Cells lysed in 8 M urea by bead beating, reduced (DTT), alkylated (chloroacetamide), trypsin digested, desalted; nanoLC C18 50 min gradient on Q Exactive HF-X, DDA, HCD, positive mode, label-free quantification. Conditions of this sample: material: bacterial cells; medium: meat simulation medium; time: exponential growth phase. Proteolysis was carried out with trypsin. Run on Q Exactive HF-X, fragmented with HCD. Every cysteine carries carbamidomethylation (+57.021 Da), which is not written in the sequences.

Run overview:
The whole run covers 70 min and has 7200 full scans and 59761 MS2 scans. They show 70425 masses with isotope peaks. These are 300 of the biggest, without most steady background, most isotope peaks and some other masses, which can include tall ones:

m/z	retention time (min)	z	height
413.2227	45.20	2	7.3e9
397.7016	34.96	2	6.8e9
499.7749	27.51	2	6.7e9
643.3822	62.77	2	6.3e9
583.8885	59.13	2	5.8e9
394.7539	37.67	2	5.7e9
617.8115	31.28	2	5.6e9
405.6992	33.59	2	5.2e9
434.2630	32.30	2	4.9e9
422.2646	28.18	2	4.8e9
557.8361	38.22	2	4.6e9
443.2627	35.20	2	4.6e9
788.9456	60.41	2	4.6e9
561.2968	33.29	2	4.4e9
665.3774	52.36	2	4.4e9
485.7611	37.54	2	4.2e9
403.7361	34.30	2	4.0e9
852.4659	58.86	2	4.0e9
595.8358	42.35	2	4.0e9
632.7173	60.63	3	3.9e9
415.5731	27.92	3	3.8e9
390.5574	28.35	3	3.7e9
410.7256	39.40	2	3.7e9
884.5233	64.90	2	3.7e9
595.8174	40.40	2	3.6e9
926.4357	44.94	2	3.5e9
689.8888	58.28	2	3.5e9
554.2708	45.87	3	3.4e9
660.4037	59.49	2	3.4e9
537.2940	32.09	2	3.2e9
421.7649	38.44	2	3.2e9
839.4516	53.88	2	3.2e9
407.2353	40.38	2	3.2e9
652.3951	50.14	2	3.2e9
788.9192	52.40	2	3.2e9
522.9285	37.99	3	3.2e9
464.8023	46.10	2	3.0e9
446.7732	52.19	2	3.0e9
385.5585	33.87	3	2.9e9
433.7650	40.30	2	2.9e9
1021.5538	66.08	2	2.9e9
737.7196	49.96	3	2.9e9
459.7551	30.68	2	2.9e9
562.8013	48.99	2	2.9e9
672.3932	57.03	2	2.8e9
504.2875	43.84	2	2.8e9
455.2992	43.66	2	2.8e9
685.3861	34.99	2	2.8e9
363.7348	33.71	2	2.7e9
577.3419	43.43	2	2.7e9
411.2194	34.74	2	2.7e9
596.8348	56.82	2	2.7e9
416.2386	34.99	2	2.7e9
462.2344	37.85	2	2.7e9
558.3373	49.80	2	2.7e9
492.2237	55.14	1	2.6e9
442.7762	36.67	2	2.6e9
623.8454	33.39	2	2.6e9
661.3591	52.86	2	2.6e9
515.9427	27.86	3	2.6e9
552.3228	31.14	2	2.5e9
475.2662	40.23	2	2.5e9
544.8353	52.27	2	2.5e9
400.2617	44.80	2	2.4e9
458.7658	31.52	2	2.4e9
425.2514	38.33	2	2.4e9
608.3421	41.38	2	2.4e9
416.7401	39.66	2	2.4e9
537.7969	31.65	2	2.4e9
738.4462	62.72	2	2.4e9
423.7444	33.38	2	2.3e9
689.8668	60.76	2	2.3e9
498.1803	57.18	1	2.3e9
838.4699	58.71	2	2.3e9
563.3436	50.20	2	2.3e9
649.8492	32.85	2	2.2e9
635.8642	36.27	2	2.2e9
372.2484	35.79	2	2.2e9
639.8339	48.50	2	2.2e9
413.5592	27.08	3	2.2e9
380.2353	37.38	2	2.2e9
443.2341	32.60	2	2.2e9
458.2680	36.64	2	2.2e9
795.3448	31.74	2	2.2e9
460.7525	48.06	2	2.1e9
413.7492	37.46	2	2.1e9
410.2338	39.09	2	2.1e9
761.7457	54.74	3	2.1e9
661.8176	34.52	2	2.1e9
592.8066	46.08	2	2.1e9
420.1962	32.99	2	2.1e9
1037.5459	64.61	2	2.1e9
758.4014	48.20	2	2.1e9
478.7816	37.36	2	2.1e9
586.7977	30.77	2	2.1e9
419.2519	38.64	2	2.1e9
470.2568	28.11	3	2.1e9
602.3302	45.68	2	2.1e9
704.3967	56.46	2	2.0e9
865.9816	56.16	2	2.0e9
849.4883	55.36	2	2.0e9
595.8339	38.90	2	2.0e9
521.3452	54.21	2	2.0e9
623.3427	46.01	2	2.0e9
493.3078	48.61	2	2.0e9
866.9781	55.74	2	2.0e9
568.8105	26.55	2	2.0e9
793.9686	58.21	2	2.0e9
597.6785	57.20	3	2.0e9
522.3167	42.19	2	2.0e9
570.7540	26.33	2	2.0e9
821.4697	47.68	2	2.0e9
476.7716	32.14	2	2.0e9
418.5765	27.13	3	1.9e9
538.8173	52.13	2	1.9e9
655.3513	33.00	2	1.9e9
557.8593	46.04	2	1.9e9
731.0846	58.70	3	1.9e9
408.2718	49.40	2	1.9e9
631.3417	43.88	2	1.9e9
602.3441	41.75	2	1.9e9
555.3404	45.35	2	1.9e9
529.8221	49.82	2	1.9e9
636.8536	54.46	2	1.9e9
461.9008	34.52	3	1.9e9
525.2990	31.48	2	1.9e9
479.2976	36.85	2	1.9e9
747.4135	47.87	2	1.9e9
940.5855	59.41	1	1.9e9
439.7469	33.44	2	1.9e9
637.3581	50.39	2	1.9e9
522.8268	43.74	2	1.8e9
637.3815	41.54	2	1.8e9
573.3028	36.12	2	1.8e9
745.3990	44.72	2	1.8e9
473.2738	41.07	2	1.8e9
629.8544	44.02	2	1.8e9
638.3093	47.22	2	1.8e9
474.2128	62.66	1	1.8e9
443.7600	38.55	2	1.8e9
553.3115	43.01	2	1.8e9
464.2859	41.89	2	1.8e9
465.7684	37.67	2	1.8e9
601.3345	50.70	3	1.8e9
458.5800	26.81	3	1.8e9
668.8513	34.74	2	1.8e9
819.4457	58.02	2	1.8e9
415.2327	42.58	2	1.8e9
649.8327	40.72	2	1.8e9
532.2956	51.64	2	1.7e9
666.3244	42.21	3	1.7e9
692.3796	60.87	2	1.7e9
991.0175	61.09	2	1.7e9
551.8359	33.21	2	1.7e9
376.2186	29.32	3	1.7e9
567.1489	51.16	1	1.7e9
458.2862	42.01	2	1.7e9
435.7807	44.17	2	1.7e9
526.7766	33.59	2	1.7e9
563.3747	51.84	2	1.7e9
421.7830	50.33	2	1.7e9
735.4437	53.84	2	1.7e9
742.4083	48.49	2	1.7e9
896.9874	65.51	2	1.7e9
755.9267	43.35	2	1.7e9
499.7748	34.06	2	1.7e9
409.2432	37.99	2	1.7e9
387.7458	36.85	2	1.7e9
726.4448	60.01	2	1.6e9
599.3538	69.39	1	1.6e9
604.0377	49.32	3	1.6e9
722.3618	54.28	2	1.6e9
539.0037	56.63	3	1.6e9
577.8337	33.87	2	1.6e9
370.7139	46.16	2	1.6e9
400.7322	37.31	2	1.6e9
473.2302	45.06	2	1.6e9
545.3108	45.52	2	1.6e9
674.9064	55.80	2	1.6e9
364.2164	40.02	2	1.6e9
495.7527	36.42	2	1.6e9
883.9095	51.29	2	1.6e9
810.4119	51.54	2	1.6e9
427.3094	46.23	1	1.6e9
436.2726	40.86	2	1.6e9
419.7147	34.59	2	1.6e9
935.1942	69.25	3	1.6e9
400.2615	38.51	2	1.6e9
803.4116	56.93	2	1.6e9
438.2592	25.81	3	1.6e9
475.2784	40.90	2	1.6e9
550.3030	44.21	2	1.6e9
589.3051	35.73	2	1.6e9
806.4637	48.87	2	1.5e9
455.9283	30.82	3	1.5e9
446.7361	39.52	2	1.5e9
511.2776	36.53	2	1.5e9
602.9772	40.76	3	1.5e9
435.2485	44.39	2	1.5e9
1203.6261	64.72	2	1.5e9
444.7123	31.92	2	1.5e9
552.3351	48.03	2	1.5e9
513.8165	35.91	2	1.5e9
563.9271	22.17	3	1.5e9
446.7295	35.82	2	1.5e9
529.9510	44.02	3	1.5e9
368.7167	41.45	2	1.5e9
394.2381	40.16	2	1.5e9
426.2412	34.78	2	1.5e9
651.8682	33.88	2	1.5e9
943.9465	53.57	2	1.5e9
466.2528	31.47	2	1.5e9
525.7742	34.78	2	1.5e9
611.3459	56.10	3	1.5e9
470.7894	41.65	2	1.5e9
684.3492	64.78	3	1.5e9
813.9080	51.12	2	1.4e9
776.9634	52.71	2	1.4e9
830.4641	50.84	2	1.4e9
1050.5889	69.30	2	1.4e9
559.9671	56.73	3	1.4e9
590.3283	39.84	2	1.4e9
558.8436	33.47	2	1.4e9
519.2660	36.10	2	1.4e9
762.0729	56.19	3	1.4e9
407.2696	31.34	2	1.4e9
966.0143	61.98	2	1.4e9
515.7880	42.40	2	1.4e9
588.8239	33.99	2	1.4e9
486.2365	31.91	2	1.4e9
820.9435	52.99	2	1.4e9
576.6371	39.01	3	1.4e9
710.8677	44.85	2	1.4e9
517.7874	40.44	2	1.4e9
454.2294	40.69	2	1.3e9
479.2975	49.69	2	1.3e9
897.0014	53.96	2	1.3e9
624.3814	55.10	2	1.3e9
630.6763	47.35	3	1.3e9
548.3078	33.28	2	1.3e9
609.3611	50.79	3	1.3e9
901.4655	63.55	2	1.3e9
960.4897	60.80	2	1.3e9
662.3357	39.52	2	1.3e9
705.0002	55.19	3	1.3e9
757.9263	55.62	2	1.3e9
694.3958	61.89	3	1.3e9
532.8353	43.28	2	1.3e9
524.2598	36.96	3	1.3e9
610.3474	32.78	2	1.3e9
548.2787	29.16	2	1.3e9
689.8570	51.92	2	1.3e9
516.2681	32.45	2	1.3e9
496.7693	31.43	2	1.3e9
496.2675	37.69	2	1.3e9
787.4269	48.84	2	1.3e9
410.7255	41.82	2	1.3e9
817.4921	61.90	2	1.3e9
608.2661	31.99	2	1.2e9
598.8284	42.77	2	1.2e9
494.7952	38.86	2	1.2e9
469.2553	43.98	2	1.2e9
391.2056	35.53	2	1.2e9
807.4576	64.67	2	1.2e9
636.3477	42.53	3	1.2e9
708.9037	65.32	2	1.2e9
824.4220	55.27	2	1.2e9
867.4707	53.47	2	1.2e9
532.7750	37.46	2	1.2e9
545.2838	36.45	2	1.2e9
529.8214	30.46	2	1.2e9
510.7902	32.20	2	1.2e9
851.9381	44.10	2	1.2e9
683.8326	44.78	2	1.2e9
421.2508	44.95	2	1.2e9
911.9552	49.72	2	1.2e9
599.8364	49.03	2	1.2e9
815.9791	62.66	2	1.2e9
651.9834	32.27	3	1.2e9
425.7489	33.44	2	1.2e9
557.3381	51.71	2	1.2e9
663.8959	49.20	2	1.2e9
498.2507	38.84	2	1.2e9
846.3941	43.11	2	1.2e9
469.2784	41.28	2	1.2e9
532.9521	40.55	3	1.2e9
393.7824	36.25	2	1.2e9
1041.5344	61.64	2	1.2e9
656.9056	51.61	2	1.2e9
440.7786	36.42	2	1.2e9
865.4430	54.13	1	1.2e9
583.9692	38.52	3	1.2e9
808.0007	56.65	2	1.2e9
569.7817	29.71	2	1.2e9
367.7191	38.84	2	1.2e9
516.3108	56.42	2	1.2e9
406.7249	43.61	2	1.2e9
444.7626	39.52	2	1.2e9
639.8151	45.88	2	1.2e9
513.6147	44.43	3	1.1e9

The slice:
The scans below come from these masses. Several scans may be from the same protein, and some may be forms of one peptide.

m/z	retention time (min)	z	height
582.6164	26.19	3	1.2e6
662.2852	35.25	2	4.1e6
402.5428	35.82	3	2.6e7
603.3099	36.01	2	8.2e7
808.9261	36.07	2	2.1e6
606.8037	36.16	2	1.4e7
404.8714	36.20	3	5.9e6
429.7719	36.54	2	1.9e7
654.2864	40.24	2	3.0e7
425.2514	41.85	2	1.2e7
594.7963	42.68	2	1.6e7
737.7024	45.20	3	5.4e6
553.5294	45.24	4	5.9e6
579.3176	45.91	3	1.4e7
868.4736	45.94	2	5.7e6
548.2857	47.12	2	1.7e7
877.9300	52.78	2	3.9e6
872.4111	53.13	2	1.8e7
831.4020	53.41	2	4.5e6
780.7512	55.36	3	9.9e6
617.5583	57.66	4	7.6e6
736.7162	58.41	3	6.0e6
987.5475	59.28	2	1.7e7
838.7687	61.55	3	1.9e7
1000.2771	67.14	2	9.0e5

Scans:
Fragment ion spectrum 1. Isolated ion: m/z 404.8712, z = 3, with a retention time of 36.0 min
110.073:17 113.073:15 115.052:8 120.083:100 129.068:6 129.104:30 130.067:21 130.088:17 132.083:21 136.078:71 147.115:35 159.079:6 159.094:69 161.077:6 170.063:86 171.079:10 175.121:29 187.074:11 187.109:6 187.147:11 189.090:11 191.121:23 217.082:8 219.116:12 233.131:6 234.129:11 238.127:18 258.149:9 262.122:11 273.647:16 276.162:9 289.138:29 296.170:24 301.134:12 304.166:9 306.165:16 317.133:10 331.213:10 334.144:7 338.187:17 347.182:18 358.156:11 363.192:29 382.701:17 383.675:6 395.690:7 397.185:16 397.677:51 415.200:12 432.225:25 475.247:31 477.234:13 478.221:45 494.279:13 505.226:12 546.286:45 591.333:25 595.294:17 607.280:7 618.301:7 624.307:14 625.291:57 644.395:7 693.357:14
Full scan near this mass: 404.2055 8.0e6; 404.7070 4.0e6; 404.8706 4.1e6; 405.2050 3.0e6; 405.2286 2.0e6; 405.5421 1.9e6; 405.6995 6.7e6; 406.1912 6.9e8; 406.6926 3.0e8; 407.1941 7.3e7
Suggested sequence: YHGFIYQER [almost certain]
Peak labels: H immonium (110.07), F immonium (120.08), Y immonium (136.08), y1 (175.12), b2 (301.13), y2 (304.17), b3 (358.16), y3-NH3 (415.20), y3 (432.23), a4 (477.23), b4 (505.23), y4 (595.29)

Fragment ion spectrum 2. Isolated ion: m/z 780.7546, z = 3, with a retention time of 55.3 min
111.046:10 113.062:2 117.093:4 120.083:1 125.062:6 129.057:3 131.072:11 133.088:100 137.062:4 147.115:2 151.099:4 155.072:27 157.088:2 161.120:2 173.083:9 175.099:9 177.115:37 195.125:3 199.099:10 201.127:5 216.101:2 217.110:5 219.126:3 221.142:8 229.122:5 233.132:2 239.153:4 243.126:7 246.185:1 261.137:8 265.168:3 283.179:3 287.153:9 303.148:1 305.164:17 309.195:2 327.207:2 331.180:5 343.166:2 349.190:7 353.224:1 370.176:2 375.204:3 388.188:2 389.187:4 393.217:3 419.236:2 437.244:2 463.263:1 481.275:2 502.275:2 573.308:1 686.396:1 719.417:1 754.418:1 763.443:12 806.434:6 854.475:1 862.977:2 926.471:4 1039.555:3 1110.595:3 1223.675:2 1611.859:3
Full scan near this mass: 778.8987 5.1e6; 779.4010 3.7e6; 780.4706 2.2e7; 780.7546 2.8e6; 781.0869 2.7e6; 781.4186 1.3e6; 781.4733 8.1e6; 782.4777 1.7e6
Suggested sequence: VENTTAIPYQLALGDLHEEVK [highly likely]
Peak labels: y1 (147.12), a2 (201.13), b2 (229.12), y2 (246.19), b3 (343.17), y6 (754.42), y14 2+ (806.43), y15 2+ (862.98), y8 (926.47), y9 (1039.56), y10 (1110.60), y11 (1223.68), y14 (1611.86)

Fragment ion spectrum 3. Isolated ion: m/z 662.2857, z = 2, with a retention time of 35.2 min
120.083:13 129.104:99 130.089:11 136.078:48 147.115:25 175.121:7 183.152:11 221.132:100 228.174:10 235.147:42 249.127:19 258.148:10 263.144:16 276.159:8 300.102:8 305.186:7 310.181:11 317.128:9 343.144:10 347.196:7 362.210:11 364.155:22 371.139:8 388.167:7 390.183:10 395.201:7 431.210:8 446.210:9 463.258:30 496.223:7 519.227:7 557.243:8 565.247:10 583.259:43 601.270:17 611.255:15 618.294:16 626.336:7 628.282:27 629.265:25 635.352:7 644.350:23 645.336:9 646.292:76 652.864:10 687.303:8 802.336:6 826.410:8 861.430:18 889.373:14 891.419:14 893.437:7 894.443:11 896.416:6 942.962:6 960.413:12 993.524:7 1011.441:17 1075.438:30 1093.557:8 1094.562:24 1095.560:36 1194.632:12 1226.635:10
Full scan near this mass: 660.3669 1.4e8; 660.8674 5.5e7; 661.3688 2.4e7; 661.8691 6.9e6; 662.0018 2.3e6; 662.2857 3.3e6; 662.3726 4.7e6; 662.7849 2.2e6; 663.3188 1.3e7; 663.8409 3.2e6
Suggested sequence: TFDASDYEM(ox)TK [almost certain]
Peak labels: F immonium (120.08), y1-H2O (129.10), y1-NH3 (130.09), Y immonium (136.08), y1 (147.12), a2 (221.13), b2 (249.13), b3 (364.16), y3 (395.20), y6 (802.34), y7 (889.37), y8-CH4SO (896.42), y8 (960.41), y9-CH4SO (1011.44), y9 (1075.44)

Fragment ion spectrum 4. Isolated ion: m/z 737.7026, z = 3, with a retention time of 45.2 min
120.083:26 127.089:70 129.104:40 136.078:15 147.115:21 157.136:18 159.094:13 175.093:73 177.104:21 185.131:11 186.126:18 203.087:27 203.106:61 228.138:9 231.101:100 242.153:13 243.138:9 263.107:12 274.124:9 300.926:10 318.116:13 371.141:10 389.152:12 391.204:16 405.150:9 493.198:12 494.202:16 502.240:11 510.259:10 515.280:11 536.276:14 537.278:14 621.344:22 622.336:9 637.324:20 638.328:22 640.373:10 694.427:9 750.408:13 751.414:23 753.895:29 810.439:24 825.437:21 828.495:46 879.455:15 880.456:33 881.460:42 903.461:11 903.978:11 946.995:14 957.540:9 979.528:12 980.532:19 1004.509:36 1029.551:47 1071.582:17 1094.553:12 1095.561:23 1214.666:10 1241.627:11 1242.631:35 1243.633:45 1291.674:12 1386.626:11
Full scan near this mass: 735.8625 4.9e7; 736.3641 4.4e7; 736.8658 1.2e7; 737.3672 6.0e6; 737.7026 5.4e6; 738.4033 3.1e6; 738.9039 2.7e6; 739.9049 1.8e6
Suggested sequence: AMDSWLYEGKPATHLAYEK as its M+1 isotope [almost certain]
Peak labels: y1-H2O (129.10), Y immonium (136.08), y1 (147.12), W immonium (159.09), a2 (175.09), b2 (203.09), b3 (318.12), int(DSW-H2O) (371.14), int(DSW) (389.15), b4 (405.15), int(DSWL) (502.24), y4 (510.26), y9 2+ (515.28), y13 2+ (753.90), y14 2+ (810.44), y16 2+ (947.00), y17 2+ (1004.51), y9 (1029.55), y11 (1214.67)

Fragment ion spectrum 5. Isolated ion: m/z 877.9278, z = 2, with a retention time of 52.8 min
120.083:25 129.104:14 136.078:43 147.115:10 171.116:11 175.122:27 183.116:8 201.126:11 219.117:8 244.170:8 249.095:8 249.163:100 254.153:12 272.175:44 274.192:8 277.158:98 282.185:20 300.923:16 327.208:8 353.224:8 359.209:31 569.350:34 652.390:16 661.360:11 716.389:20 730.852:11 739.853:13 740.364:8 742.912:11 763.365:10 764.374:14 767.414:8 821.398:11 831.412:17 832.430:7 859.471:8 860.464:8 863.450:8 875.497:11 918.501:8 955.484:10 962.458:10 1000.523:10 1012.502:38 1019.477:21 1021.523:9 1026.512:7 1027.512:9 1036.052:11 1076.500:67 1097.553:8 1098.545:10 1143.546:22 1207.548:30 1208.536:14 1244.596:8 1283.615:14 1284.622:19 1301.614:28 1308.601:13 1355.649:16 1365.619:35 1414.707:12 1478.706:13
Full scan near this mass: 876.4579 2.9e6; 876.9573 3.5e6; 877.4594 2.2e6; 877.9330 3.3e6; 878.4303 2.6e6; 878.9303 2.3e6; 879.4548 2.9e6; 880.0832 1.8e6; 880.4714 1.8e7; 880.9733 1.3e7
Suggested sequence: YIIGTMGGMDM(ox)PLSPR [almost certain]
Peak labels: Y immonium (136.08), int(IG) (171.12), y1 (175.12), int(LS-H2O) (183.12), int(LS) (201.13), a2 (249.16), y2 (272.18), b2 (277.16), y3 (359.21), y5 (569.35), y6-CH4SO (652.39), y6 (716.39), y14-H2O 2+ (730.85), y14 2+ (739.85), y7-CH4SO (767.41), y7 (831.41), y9-CH4SO (955.48), y8 (962.46), y10-CH4SO (1012.50), y9 (1019.48), y10 (1076.50), y11-CH4SO (1143.55), y11 (1207.55), y12-CH4SO (1244.60), y13-CH4SO (1301.61), y12 (1308.60), y13 (1365.62), y14-CH4SO (1414.71), y14 (1478.71)

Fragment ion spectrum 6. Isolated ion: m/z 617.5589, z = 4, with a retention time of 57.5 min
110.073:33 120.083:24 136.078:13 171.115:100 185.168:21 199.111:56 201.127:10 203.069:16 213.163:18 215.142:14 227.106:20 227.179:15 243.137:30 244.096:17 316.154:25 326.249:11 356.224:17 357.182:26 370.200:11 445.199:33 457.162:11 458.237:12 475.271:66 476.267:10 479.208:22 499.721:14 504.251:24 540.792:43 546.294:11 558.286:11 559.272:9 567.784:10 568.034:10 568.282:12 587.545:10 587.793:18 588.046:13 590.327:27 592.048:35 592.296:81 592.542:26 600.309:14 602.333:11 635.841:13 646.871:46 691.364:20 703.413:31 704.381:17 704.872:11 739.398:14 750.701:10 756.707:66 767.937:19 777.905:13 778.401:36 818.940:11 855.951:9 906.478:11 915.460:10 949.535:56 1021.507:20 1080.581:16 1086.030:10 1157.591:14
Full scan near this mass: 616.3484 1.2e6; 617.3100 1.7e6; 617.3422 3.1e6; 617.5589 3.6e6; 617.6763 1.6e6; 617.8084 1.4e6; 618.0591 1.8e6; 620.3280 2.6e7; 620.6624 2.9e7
Suggested sequence: TPPEDDTGVFHILEHSVLCGSR as its M+1 isotope [almost certain]
Peak labels: H immonium (110.07), F immonium (120.08), a2 (171.12), b2 (199.11), int(ILE) (356.22), int(PEDD) (457.16), y8 2+ (458.24), y4 (479.21), y20 4+ (567.78), y20 4+ 13C (568.03), y20 4+ 13C2 (568.28), y21 4+ (592.05), y5 (592.30), y11 2+ (635.84), y6 (691.36), y20 3+ (756.71), y13 2+ (777.91), y7 (778.40), y15 2+ (855.95), y16 2+ (906.48), y8 (915.46), y18 2+ (1021.51), y19 2+ (1086.03), y10 (1157.59)

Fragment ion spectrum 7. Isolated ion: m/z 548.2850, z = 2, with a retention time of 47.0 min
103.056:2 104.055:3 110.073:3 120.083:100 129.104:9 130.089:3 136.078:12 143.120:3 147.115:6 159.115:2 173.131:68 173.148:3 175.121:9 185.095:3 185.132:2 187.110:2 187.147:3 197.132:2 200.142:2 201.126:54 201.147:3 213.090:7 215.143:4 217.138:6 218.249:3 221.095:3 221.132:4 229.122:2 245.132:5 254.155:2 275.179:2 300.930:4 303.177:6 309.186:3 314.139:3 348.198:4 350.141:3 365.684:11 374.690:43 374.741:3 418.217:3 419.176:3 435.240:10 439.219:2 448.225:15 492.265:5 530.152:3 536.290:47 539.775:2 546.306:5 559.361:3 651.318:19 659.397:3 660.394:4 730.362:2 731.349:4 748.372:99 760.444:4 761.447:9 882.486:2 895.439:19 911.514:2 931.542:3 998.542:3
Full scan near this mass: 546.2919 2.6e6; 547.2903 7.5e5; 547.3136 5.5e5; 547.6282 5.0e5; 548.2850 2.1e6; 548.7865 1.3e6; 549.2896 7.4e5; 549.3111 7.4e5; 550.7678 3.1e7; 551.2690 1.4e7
Suggested sequence: SLFPDTPYR [almost certain]
Peak labels: F immonium (120.08), Y immonium (136.08), a2 (173.13), y1 (175.12), int(PD-CO) (185.10), b2 (201.13), int(PD) (213.09), int(FP-CO) (217.14), int(FP) (245.13), int(PDT) (314.14), b3 (348.20), y6-H2O 2+ (365.68), y6 2+ (374.69), y3-NH3 (418.22), y3 (435.24), y7-H2O 2+ (439.22), y7 2+ (448.23), y4 (536.29), prec-NH3 2+ (539.78), y5 (651.32), y6-H2O (730.36), y6-NH3 (731.35), y6 (748.37), y7 (895.44)

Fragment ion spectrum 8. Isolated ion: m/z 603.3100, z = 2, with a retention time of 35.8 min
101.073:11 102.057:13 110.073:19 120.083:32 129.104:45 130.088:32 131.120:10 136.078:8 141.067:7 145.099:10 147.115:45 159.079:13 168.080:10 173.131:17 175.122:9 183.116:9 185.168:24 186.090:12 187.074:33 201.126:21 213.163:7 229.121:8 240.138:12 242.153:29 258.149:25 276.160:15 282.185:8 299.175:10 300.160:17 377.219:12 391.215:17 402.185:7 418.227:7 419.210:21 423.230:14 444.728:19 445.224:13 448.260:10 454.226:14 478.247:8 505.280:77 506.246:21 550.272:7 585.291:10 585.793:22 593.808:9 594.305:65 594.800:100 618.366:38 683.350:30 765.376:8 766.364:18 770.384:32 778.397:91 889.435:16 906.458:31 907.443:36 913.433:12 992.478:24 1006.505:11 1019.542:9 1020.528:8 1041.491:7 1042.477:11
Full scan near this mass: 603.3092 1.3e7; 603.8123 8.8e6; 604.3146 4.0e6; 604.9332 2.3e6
Suggested sequence: QGLHSPYFEK [almost certain]
Peak labels: a1 (101.07), E immonium (102.06), H immonium (110.07), F immonium (120.08), y1-H2O (129.10), y1-NH3 (130.09), Y immonium (136.08), y1 (147.12), b2-H2O (168.08), b2 (186.09), y2-H2O (258.15), y2 (276.16), b3 (299.18), b4-H2O (418.23), b4-NH3 (419.21), y3 (423.23), y7-H2O 2+ (445.22), y7 2+ (454.23), b5-NH3 (506.25), prec-H2O 2+ (594.31), prec-NH3 2+ (594.80), y5 (683.35), b7-H2O (765.38), b7-NH3 (766.36), y6 (770.38), y7-H2O (889.44), y7 (907.44), b8-NH3 (913.43), y8 (1020.53), b9-H2O (1041.49), b9-NH3 (1042.48)

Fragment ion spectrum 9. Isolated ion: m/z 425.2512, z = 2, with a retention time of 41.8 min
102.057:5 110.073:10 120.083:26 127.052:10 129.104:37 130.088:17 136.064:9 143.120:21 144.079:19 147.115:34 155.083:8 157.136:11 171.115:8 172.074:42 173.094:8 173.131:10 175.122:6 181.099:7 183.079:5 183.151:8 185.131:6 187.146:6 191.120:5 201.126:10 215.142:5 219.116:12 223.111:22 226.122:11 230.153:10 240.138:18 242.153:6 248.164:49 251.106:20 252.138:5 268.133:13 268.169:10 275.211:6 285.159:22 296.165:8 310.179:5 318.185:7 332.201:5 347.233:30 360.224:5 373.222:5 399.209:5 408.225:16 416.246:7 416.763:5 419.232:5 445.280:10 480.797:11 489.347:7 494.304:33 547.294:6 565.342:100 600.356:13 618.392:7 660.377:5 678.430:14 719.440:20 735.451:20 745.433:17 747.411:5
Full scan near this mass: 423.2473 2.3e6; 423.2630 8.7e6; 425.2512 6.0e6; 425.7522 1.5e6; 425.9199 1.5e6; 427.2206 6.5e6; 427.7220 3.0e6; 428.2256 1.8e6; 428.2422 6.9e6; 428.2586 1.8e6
Suggested sequence: NGLAFVTK [almost certain]
Peak labels: F immonium (120.08), y1-H2O (129.10), y1-NH3 (130.09), int(GL-CO) (143.12), a2 (144.08), y1 (147.12), int(LA-CO) (157.14), int(GL) (171.12), b2 (172.07), int(VT-CO) (173.13), int(LA) (185.13), int(AF-CO) (191.12), int(VT) (201.13), int(AF) (219.12), y2-H2O (230.15), int(GLA) (242.15), y2 (248.16), b3-NH3 (268.13), b3 (285.16), int(AFV) (318.19), int(LAF) (332.20), y3 (347.23), prec-H2O 2+ (416.25), int(AFVT) (419.23), y4 (494.30), y5 (565.34), y6 (678.43), y7 (735.45)

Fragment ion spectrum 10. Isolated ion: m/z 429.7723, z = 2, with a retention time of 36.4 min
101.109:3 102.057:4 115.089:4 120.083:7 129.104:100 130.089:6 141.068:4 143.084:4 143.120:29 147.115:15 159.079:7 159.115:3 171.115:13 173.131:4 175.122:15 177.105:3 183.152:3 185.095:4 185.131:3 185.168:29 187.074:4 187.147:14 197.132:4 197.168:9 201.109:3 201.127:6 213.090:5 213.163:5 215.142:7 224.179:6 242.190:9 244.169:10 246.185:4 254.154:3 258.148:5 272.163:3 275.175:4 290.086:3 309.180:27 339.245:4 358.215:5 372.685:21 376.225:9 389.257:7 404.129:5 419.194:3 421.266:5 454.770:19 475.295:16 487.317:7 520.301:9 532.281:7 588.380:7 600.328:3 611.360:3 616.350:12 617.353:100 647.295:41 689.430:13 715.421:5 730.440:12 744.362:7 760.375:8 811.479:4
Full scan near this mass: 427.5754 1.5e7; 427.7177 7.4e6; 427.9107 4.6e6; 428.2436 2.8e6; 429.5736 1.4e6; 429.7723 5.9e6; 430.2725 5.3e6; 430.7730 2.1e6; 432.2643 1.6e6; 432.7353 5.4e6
Suggested sequence: KLPMLTR [almost certain]
Peak labels: a1 (101.11), y1 (175.12), b2-H2O (224.18), b2 (242.19), y5 2+ (309.18), b3 (339.25), y3 (389.26), y4 (520.30), y5-NH3 (600.33), y5 (617.35), y6 (730.44)

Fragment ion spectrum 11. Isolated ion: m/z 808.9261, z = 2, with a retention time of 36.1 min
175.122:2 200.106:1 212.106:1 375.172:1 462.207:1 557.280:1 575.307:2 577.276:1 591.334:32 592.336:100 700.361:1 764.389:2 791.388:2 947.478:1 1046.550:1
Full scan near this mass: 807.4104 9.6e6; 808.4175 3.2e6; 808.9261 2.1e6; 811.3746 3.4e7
Suggested sequence: AQQELVDDEEALKK as its M+1 isotope [about even]
Peak labels: b2 (200.11), y12-NH3 2+ (700.36), y13-NH3 2+ (764.39), y8 (947.48), y9 (1046.55)

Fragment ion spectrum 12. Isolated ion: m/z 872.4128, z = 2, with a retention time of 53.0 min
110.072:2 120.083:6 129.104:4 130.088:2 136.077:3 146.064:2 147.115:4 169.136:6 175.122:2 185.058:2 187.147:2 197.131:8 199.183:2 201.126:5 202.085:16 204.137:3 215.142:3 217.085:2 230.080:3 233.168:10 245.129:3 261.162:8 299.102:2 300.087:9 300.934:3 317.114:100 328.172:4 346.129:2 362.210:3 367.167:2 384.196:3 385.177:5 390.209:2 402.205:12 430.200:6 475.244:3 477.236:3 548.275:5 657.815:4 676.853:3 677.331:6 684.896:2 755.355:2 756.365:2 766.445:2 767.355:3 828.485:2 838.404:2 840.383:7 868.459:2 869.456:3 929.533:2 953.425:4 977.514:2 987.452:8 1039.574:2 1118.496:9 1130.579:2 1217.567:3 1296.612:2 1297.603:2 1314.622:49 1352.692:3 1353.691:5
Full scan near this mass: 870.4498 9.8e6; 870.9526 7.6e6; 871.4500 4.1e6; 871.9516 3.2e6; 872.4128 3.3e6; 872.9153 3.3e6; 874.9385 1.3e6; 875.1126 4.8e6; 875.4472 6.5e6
Suggested sequence: SNDIPVMFYEADTNK [almost certain]
Peak labels: F immonium (120.08), y1-H2O (129.10), y1-NH3 (130.09), Y immonium (136.08), y1 (147.12), int(PV-CO) (169.14), b2-NH3 (185.06), int(PV) (197.13), b2 (202.09), int(DT) (217.09), int(ND) (230.08), y2 (261.16), b3-H2O (299.10), b3-NH3 (300.09), b3 (317.11), int(PVM) (328.17), y3 (362.21), a4 (402.21), b4 (430.20), int(PVMF) (475.24), y4 (477.24), y5 (548.28), y11 2+ (657.82), int(PVMFYE) (767.36), y7 (840.38), y8 (987.45), y9 (1118.50), y10 (1217.57), y11-H2O (1296.61), y11-NH3 (1297.60), y11 (1314.62)

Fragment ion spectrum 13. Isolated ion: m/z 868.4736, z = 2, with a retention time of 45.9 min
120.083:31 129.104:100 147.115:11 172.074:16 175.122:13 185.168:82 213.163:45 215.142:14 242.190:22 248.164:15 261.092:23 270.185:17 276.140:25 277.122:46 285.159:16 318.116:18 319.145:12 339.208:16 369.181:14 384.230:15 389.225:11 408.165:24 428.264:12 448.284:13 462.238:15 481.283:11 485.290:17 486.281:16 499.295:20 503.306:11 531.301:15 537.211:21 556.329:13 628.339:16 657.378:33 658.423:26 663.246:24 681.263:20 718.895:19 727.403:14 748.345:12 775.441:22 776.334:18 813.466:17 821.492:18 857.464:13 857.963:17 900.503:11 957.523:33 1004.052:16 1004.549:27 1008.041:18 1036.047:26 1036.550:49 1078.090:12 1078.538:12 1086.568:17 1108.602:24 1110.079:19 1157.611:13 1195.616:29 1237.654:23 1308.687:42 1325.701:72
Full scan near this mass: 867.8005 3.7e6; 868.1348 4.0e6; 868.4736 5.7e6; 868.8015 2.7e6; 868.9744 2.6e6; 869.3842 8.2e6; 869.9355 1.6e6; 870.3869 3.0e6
Suggested sequence: ADLKAEATDYPLSLTK [almost certain]
Peak labels: y1-H2O (129.10), y1 (147.12), y2 (248.16), y4 (448.28), b5-H2O (481.28), b5 (499.30), b6 (628.34), y6 (658.42), y13 2+ (718.90), y14 2+ (775.44), y7 (821.49), y10 (1108.60), y11 (1237.65), y12 (1308.69)
Likely co-fragmented peptide: VLGNFGGGSVLM(ox)KPAAEGSGVTAGGPVR, 3+, precursor 867.80. Ions: y1 (175.12), b2 (213.16), b3 (270.19), b4 (384.23), y5 (485.29), b5 (531.30), y6 (556.33), y7 (657.38), y9 (813.47), y10 (900.50), y11 (957.52), y12 (1086.57), y13 (1157.61), y15 (1325.70)

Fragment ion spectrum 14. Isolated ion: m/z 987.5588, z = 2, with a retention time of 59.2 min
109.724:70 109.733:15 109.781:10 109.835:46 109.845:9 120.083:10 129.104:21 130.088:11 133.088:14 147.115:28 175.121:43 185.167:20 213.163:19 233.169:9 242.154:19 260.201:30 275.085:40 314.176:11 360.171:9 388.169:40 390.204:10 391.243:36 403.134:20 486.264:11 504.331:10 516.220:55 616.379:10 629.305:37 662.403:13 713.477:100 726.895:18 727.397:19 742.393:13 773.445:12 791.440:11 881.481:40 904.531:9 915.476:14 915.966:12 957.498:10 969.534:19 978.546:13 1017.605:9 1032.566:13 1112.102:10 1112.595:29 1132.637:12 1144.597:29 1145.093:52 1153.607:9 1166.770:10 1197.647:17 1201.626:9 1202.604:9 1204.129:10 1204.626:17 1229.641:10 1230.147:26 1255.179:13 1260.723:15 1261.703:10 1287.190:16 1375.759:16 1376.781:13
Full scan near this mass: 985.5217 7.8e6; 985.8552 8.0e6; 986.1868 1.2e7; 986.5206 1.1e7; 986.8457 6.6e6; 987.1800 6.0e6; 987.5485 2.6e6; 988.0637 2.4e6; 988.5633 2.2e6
Suggested sequence: LVSEGIDKDLIESAIMLK [almost certain]
Peak labels: y1-H2O (129.10), y1-NH3 (130.09), y1 (147.12), a2 (185.17), b2 (213.16), y2 (260.20), y3 (391.24), b5 (486.26), y4 (504.33), y6 (662.40), b14-H2O 2+ (726.90), b14-NH3 2+ (727.40), y14 2+ (773.45), y7 (791.44), y16 2+ (881.48), y8 (904.53), b9 (957.50), prec-H2O 2+ (978.55), y9 (1017.61), y10 (1132.64), y11 (1260.72), y12 (1375.76)

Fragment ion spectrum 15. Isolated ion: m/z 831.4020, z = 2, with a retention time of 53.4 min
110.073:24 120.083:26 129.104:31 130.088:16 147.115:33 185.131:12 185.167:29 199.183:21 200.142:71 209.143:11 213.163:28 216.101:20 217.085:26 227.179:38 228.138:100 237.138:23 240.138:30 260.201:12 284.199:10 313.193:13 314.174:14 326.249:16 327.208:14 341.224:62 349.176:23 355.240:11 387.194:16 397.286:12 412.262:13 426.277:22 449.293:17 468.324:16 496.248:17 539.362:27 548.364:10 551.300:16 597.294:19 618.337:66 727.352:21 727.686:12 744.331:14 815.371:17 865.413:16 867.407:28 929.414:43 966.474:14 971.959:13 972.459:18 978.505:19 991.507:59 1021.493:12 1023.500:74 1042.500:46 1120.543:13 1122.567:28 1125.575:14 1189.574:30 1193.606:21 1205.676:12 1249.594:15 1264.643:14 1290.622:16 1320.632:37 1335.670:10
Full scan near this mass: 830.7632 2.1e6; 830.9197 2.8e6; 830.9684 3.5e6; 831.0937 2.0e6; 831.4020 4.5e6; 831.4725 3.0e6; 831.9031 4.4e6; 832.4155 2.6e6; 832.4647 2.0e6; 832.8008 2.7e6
Suggested sequence: GSLNTFLNAM(ox)TFSDK [highly likely]
Peak labels: F immonium (120.08), y1-H2O (129.10), y1-NH3 (130.09), y1 (147.12), b3-H2O (240.14), y3 (349.18), y4 (496.25), y5 (597.29), y6 (744.33), y7 (815.37), y8-CH4SO (865.41), y8 (929.41), y9-CH4SO (978.51), y9 (1042.50), y10-CH4SO (1125.58), y10 (1189.57), y11 (1290.62)
Likely co-fragmented peptide: LLVAAAVGVSNDTFQR, 2+, precursor 830.97. Ions: b2 (227.18), b3 (326.25), b4 (397.29), b5 (468.32), b6 (539.36), y4 (551.30), y7 (867.41), y8 (966.47), y9 (1023.50), y10 (1122.57), y11 (1193.61), y12 (1264.64)

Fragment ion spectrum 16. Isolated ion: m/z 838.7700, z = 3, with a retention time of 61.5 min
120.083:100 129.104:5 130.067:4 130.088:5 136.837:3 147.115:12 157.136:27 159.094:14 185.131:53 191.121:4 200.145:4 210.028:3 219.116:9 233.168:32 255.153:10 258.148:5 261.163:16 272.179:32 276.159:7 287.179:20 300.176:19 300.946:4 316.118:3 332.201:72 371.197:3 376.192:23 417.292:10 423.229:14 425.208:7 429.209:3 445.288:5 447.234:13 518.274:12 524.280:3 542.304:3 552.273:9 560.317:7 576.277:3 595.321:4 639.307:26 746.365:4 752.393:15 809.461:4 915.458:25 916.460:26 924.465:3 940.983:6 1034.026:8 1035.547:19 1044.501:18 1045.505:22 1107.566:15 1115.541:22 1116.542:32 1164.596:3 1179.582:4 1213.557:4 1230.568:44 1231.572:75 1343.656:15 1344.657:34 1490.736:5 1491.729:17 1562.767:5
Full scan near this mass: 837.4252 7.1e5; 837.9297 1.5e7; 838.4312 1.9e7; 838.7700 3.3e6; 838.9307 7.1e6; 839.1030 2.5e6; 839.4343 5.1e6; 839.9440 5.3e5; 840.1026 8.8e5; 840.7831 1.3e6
Suggested sequence: WLFWSYRDPNLPETLAVYDK as its M+1 isotope [highly likely]
Peak labels: F immonium (120.08), y1-H2O (129.10), y1-NH3 (130.09), y1 (147.12), W immonium (159.09), a2 (272.18), b2 (300.18), y3 (425.21), y9 2+ (518.27), y4 (524.28), y5 (595.32), y7 (809.46), y16 2+ (940.98), y17 2+ (1034.03), y9 (1035.55), y18 2+ (1107.57)

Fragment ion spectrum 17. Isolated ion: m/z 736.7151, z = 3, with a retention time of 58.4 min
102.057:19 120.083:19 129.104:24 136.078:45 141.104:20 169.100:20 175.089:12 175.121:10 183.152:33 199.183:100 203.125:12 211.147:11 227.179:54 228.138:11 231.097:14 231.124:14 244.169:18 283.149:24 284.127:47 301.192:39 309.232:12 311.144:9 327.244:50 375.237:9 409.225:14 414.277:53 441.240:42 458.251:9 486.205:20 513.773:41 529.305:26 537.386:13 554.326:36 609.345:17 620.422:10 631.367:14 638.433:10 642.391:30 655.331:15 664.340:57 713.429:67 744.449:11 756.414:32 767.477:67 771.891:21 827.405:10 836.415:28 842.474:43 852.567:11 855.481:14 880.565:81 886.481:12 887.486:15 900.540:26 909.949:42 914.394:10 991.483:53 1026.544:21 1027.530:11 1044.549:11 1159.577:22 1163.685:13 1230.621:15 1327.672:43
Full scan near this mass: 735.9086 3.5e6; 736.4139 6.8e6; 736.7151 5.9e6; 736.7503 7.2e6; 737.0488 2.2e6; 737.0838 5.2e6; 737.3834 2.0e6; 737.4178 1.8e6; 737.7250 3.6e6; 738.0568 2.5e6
Suggested sequence: LLYFENDDTNKVFSISFR [almost certain]
Peak labels: E immonium (102.06), F immonium (120.08), Y immonium (136.08), y1 (175.12), a2 (199.18), b2 (227.18), y3 (409.23), y5 (609.35), y6 (756.41), y13 2+ (771.89), y14-H2O 2+ (827.41), y14 2+ (836.42), y7 (855.48), y15 2+ (909.95), y16 2+ (991.48)

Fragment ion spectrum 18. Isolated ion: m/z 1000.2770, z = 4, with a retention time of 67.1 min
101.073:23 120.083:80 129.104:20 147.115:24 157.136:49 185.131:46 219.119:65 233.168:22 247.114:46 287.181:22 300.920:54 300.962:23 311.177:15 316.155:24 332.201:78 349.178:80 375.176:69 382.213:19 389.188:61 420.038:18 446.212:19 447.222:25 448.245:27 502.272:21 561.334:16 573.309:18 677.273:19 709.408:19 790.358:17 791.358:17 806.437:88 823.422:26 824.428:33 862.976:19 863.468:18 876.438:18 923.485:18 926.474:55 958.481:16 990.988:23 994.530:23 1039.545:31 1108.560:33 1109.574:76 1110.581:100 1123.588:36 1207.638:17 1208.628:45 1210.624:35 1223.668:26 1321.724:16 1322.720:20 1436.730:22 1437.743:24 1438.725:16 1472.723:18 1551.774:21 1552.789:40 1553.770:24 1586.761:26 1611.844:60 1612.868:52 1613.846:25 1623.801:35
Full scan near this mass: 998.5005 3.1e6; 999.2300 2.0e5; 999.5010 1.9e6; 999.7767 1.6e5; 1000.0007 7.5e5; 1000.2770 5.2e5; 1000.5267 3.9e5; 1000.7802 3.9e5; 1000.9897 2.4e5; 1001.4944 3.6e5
Suggested sequence: LAFLDAEYLSEFEKVENTTAIPYQLALGDLHEEVK as its M+2 isotope [more likely than not]; or LAFLDAEYLSEFEKVEN(deam)TTAIPYQLALGDLHEEVK as its M+1 isotope [less likely]
The 1 Da shift has two readings: isotope or deamidation.
Peak labels under the best match: Q immonium (101.07), F immonium (120.08), y1-H2O (129.10), y1 (147.12), a2 (157.14), b2 (185.13), b3 (332.20), int(PYQ) (389.19), int(IPYQ) (502.27), int(PYQLA) (573.31), y14 2+ (806.44), y15 2+ (862.98), y8 (926.47), y25 3+ (958.48), b17-H2O 2+ (990.99), y9 (1039.55), y10 (1110.58), b10 (1123.59), y11 (1223.67), y14 (1611.84)

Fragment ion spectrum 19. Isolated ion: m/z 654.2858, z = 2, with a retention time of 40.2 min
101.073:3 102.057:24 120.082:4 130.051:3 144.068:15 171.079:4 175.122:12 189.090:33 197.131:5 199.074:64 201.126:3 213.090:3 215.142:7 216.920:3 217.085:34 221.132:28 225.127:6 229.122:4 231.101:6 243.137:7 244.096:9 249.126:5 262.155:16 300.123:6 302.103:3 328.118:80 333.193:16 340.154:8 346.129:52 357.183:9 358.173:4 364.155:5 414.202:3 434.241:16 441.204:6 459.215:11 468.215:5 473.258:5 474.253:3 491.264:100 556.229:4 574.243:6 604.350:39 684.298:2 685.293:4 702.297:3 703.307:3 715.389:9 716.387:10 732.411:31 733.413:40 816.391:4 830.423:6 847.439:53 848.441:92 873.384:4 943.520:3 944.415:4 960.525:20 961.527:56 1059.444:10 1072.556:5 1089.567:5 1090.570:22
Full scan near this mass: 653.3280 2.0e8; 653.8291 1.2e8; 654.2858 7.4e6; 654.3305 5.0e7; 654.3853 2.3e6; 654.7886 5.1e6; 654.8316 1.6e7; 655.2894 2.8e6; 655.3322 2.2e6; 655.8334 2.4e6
Relative to scan 3, this peptide measures about 16.00 Da lighter. The peaks in common include that scan's b2 and b3. Shifted by that mass: that scan's y8 to 944.42, y9 to 1059.44.
Suggested sequence: TFDASDYEMTK [about even]
Peak labels: F immonium (120.08), a2 (221.13), b2 (249.13), b3 (364.16), y8 (944.42), y9 (1059.44)

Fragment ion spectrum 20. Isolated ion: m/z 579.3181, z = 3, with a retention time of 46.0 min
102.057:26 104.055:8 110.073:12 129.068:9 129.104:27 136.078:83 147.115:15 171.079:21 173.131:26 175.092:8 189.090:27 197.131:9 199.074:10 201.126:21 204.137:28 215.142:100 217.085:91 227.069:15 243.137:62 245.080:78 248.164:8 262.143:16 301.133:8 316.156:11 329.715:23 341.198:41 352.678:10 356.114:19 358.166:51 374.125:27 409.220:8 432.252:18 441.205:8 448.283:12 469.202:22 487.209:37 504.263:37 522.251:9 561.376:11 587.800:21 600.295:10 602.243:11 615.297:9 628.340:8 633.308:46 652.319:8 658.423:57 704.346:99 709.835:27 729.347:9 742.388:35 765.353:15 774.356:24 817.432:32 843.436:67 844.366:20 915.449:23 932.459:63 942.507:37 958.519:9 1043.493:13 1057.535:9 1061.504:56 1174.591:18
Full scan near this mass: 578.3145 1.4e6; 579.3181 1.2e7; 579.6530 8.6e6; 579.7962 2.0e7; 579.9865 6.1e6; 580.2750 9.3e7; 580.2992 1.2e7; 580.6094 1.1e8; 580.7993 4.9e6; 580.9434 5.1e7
Same neutral mass as scan 13, at another charge and at about the same time. Shared peaks include that scan's b6, y1, y2, y4 and y6.
Suggested sequence: ADLKAEATDYPLSLTK [highly likely]
Peak labels: E immonium (102.06), y1-H2O (129.10), Y immonium (136.08), y1 (147.12), y2 (248.16), y6 2+ (329.72), y4 (448.28), b6 (628.34), y6 (658.42), b9 (915.45)
Likely co-fragmented peptide: TDVTYFGIDK, 2+, precursor 579.80. Ions: b2 (217.09), y2 (262.14), b3 (316.16), y4 (432.25), y6 (742.39), y7 (843.44), y8 (942.51), y9 (1057.54)

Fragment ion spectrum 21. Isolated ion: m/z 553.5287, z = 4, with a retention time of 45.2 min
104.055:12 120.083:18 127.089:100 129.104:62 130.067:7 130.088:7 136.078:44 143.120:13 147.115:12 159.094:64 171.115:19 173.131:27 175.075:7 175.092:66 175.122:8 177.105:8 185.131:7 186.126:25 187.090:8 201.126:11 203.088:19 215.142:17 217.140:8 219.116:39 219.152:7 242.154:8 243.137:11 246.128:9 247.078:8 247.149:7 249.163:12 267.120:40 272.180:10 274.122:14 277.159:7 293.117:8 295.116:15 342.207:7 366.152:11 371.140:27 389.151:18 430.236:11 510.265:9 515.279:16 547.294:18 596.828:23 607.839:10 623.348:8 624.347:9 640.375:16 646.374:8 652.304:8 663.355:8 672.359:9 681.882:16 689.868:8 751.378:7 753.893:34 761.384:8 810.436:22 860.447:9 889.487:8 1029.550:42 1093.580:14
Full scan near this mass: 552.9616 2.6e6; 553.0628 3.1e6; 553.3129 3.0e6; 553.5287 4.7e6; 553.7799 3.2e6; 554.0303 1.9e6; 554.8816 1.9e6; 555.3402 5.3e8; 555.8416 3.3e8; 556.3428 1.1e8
Suggested sequence: AMDSWLYEGKPATHLAYEK as its M+1 isotope [almost certain]
Peak labels: M immonium (104.06), y1-H2O (129.10), y1-NH3 (130.09), Y immonium (136.08), y1 (147.12), W immonium (159.09), a2 (175.09), b2 (203.09), int(DSW-H2O) (371.14), int(DSW) (389.15), y4 (510.27), y9 2+ (515.28), y11 2+ (607.84), y5 (623.35), y5 13C (624.35), y12-H2O 2+ (663.36), y12 2+ (672.36), y13 2+ (753.89), y14 2+ (810.44), y9 (1029.55)

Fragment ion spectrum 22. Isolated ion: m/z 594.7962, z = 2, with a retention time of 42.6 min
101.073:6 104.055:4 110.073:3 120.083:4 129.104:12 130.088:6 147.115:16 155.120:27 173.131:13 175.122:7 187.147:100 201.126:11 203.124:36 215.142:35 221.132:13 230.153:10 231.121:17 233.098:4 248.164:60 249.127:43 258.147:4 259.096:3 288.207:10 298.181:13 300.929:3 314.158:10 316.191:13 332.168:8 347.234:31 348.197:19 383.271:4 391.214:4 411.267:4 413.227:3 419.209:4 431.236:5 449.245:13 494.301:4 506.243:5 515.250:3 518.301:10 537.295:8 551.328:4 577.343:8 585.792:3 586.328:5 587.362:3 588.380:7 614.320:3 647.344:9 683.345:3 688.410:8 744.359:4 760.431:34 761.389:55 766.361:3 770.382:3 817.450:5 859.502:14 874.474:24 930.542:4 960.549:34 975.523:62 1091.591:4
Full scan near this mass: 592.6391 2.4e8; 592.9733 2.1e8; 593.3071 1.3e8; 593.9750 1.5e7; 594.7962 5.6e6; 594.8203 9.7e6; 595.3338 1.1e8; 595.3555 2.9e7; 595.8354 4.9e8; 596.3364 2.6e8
Compared with scan 8, this peptide measures about 17.03 Da lighter. The peaks in common include that scan's y1, y5 and y6.
Suggested sequence: (pyro)-QGLHSPYFEK [highly likely]
Peak labels: Q immonium (101.07), H immonium (110.07), F immonium (120.08), y1-H2O (129.10), y1-NH3 (130.09), y1 (147.12), y2-H2O (258.15), a4 (391.21), b4 (419.21), b5 (506.24), prec-H2O 2+ (585.79), y5 (683.35), b7 (766.36), y6 (770.38)
Likely co-fragmented peptide: EELETEVAIR, 2+, precursor 594.82. Ions: y1 (175.12), b2 (259.10), y2 (288.21), y5 (587.36), y6 (688.41), y7 (817.45), y8 (930.54)

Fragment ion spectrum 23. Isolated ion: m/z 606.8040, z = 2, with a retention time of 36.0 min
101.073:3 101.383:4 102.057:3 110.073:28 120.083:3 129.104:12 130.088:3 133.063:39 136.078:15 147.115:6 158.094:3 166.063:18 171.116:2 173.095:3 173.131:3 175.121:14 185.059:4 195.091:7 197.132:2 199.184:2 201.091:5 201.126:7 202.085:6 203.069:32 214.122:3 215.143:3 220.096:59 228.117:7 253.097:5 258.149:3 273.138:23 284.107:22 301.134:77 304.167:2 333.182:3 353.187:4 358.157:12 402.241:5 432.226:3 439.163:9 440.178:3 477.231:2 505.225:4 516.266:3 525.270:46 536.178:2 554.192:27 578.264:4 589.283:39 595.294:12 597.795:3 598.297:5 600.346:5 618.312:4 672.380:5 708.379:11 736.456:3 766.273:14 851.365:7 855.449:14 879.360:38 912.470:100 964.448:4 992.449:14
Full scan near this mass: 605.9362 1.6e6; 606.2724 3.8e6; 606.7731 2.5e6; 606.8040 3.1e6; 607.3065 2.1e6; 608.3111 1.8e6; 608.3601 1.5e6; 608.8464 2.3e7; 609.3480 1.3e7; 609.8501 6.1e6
Same neutral mass as scan 1, in a different charge state and at about the same time. Recurring here: that scan's b2, b3, b4, y1, y2, y3 and y4.
Suggested sequence: YHGFIYQER [almost certain]
Peak labels: Q immonium (101.07), E immonium (102.06), H immonium (110.07), F immonium (120.08), Y immonium (136.08), y1-NH3 (158.09), y1 (175.12), int(HG) (195.09), a2 (273.14), b2 (301.13), y2 (304.17), b3 (358.16), y3 (432.23), a4 (477.23), b4 (505.23), y8-H2O 2+ (516.27), y8 2+ (525.27), y4-NH3 (578.26), y4 (595.29), prec-H2O 2+ (597.80), b5 (618.31), y5 (708.38), y6 (855.45), y7 (912.47)
Likely co-fragmented peptide: DGEHDPDLISN, 2+, precursor 606.27. Ions: y1 (133.06), y2 (220.10), y3 (333.18), b4 (439.16), b5 (554.19), b7 (766.27), b8 (879.36), b9 (992.45)

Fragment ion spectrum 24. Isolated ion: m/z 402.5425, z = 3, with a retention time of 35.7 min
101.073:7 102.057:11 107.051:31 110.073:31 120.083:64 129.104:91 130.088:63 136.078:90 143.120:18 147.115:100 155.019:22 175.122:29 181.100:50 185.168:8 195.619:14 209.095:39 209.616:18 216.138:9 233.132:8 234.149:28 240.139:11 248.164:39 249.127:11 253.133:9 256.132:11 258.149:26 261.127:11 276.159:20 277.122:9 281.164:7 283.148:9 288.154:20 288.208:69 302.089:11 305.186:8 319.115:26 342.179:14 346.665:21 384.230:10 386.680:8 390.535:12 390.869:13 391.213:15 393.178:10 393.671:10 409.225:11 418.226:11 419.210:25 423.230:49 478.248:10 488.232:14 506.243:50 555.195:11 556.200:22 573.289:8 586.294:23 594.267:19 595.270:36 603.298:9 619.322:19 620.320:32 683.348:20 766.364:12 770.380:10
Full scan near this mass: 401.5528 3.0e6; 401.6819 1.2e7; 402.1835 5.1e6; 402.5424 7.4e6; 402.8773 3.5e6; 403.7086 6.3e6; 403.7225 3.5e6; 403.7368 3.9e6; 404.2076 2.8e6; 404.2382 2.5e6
Same neutral mass as scan 8, at another charge and at about the same time. The peaks in common include that scan's y1, y2, y3, y5 and y6.
Suggested sequence: QGLHSPYFEK [almost certain]
Peak labels: a1 (101.07), E immonium (102.06), H immonium (110.07), F immonium (120.08), y1-H2O (129.10), y1-NH3 (130.09), Y immonium (136.08), y1 (147.12), b4-H2O 2+ (209.62), int(PY-CO) (233.13), int(FE-CO) (249.13), b5-H2O 2+ (253.13), y2-H2O (258.15), int(PY) (261.13), y2 (276.16), int(FE) (277.12), b3-H2O (281.16), y5 2+ (342.18), b4-H2O (418.23), b4-NH3 (419.21), y3 (423.23), b5-NH3 (506.24), y4 (586.29), b6-NH3 (603.30), b6 (620.32), y5 (683.35), b7-NH3 (766.36), y6 (770.38)

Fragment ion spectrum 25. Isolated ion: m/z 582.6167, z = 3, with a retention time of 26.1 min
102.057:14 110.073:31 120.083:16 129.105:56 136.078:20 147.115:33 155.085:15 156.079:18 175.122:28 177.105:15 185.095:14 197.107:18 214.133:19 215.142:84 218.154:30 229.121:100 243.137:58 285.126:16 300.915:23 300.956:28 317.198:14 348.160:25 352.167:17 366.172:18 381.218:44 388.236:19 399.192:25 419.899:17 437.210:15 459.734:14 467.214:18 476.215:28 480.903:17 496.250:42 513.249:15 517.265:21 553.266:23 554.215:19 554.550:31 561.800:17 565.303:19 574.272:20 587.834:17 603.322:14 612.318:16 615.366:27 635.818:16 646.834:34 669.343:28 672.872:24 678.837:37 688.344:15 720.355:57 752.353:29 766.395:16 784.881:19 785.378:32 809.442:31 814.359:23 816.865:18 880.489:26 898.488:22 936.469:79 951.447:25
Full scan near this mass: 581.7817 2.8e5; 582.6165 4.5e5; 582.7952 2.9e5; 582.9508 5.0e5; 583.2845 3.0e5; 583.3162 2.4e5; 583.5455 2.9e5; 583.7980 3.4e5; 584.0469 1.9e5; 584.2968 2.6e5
Suggested sequence: IEM(ox)SM(ox)NQAGHNIAAAR [almost certain]
Peak labels: E immonium (102.06), H immonium (110.07), y1 (175.12), a2 (215.14), b2 (243.14), y3 (317.20), y4 (388.24), y11 2+ (561.80), y6 (615.37), y13-CH4SO 2+ (646.83), y13 2+ (678.84), y14-CH4SO 2+ (720.36), y14 2+ (752.35), y8 (809.44), y9 (880.49)

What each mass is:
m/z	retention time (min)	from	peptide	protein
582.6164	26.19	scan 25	IEM(ox)SM(ox)NQAGHNIAAAR	Peptidase M16 (A0A1D2KBB4)
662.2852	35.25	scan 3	TFDASDYEM(ox)TK	Peptidase M16 (A0A1D2KBB4)
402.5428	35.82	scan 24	QGLHSPYFEK	Peptidase M16 (A0A1D2KBB4)
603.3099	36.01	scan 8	QGLHSPYFEK	Peptidase M16 (A0A1D2KBB4)
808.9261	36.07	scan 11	AQQELVDDEEALKK as its M+1 isotope (uncertain)	Peptidase M16 (A0A1D2KBB4), if the peptide is right
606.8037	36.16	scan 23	YHGFIYQER	Peptidase M16 (A0A1D2KBB4)
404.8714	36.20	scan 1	YHGFIYQER	Peptidase M16 (A0A1D2KBB4)
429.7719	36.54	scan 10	KLPMLTR	Peptidase M16 (A0A1D2KBB4)
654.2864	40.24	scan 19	TFDASDYEMTK (uncertain)	Peptidase M16 (A0A1D2KBB4), if the peptide is right
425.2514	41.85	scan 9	NGLAFVTK	Peptidase M16 (A0A1D2KBB4)
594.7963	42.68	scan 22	(pyro)-QGLHSPYFEK	Peptidase M16 (A0A1D2KBB4)
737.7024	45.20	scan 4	AMDSWLYEGKPATHLAYEK as its M+1 isotope	Peptidase M16 (A0A1D2KBB4)
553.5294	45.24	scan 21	AMDSWLYEGKPATHLAYEK as its M+1 isotope	Peptidase M16 (A0A1D2KBB4)
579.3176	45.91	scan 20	ADLKAEATDYPLSLTK	Peptidase M16 (A0A1D2KBB4)
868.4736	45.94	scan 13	ADLKAEATDYPLSLTK	Peptidase M16 (A0A1D2KBB4)
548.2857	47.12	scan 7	SLFPDTPYR	Peptidase M16 (A0A1D2KBB4)
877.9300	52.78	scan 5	YIIGTMGGMDM(ox)PLSPR	Peptidase M16 (A0A1D2KBB4)
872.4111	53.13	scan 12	SNDIPVMFYEADTNK	Peptidase M16 (A0A1D2KBB4)
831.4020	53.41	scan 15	GSLNTFLNAM(ox)TFSDK	Peptidase M16 (A0A1D2KBB4)
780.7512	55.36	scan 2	VENTTAIPYQLALGDLHEEVK	Peptidase M16 (A0A1D2KBB4)
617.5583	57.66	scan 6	TPPEDDTGVFHILEHSVLCGSR as its M+1 isotope	Peptidase M16 (A0A1D2KBB4)
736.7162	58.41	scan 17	LLYFENDDTNKVFSISFR	Peptidase M16 (A0A1D2KBB4)
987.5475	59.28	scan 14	LVSEGIDKDLIESAIMLK	Peptidase M16 (A0A1D2KBB4)
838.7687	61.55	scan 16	WLFWSYRDPNLPETLAVYDK as its M+1 isotope	Peptidase M16 (A0A1D2KBB4)
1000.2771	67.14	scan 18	LAFLDAEYLSEFEKVENTTAIPYQLALGDLHEEVK as its M+2 isotope (uncertain)	Peptidase M16 (A0A1D2KBB4)

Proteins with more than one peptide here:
- Scans 1, 2, 3, 4, 5, 6, 7, 8, 9, 10, 12, 13, 14, 15, 16, 17, 18, 20, 21, 22, 23, 24 and 25: 18 peptides of Peptidase M16 (CNY62_03405, A0A1D2KBB4). These scans cover residues 10-18, 40-79, 93-107, 187-195, 240-274, 375-392, 414-432, 439-448, 520-557, 642-649, 673-688, 850-869 and 876-902 of its 974 residues. Scans 11 and 19 may belong here too.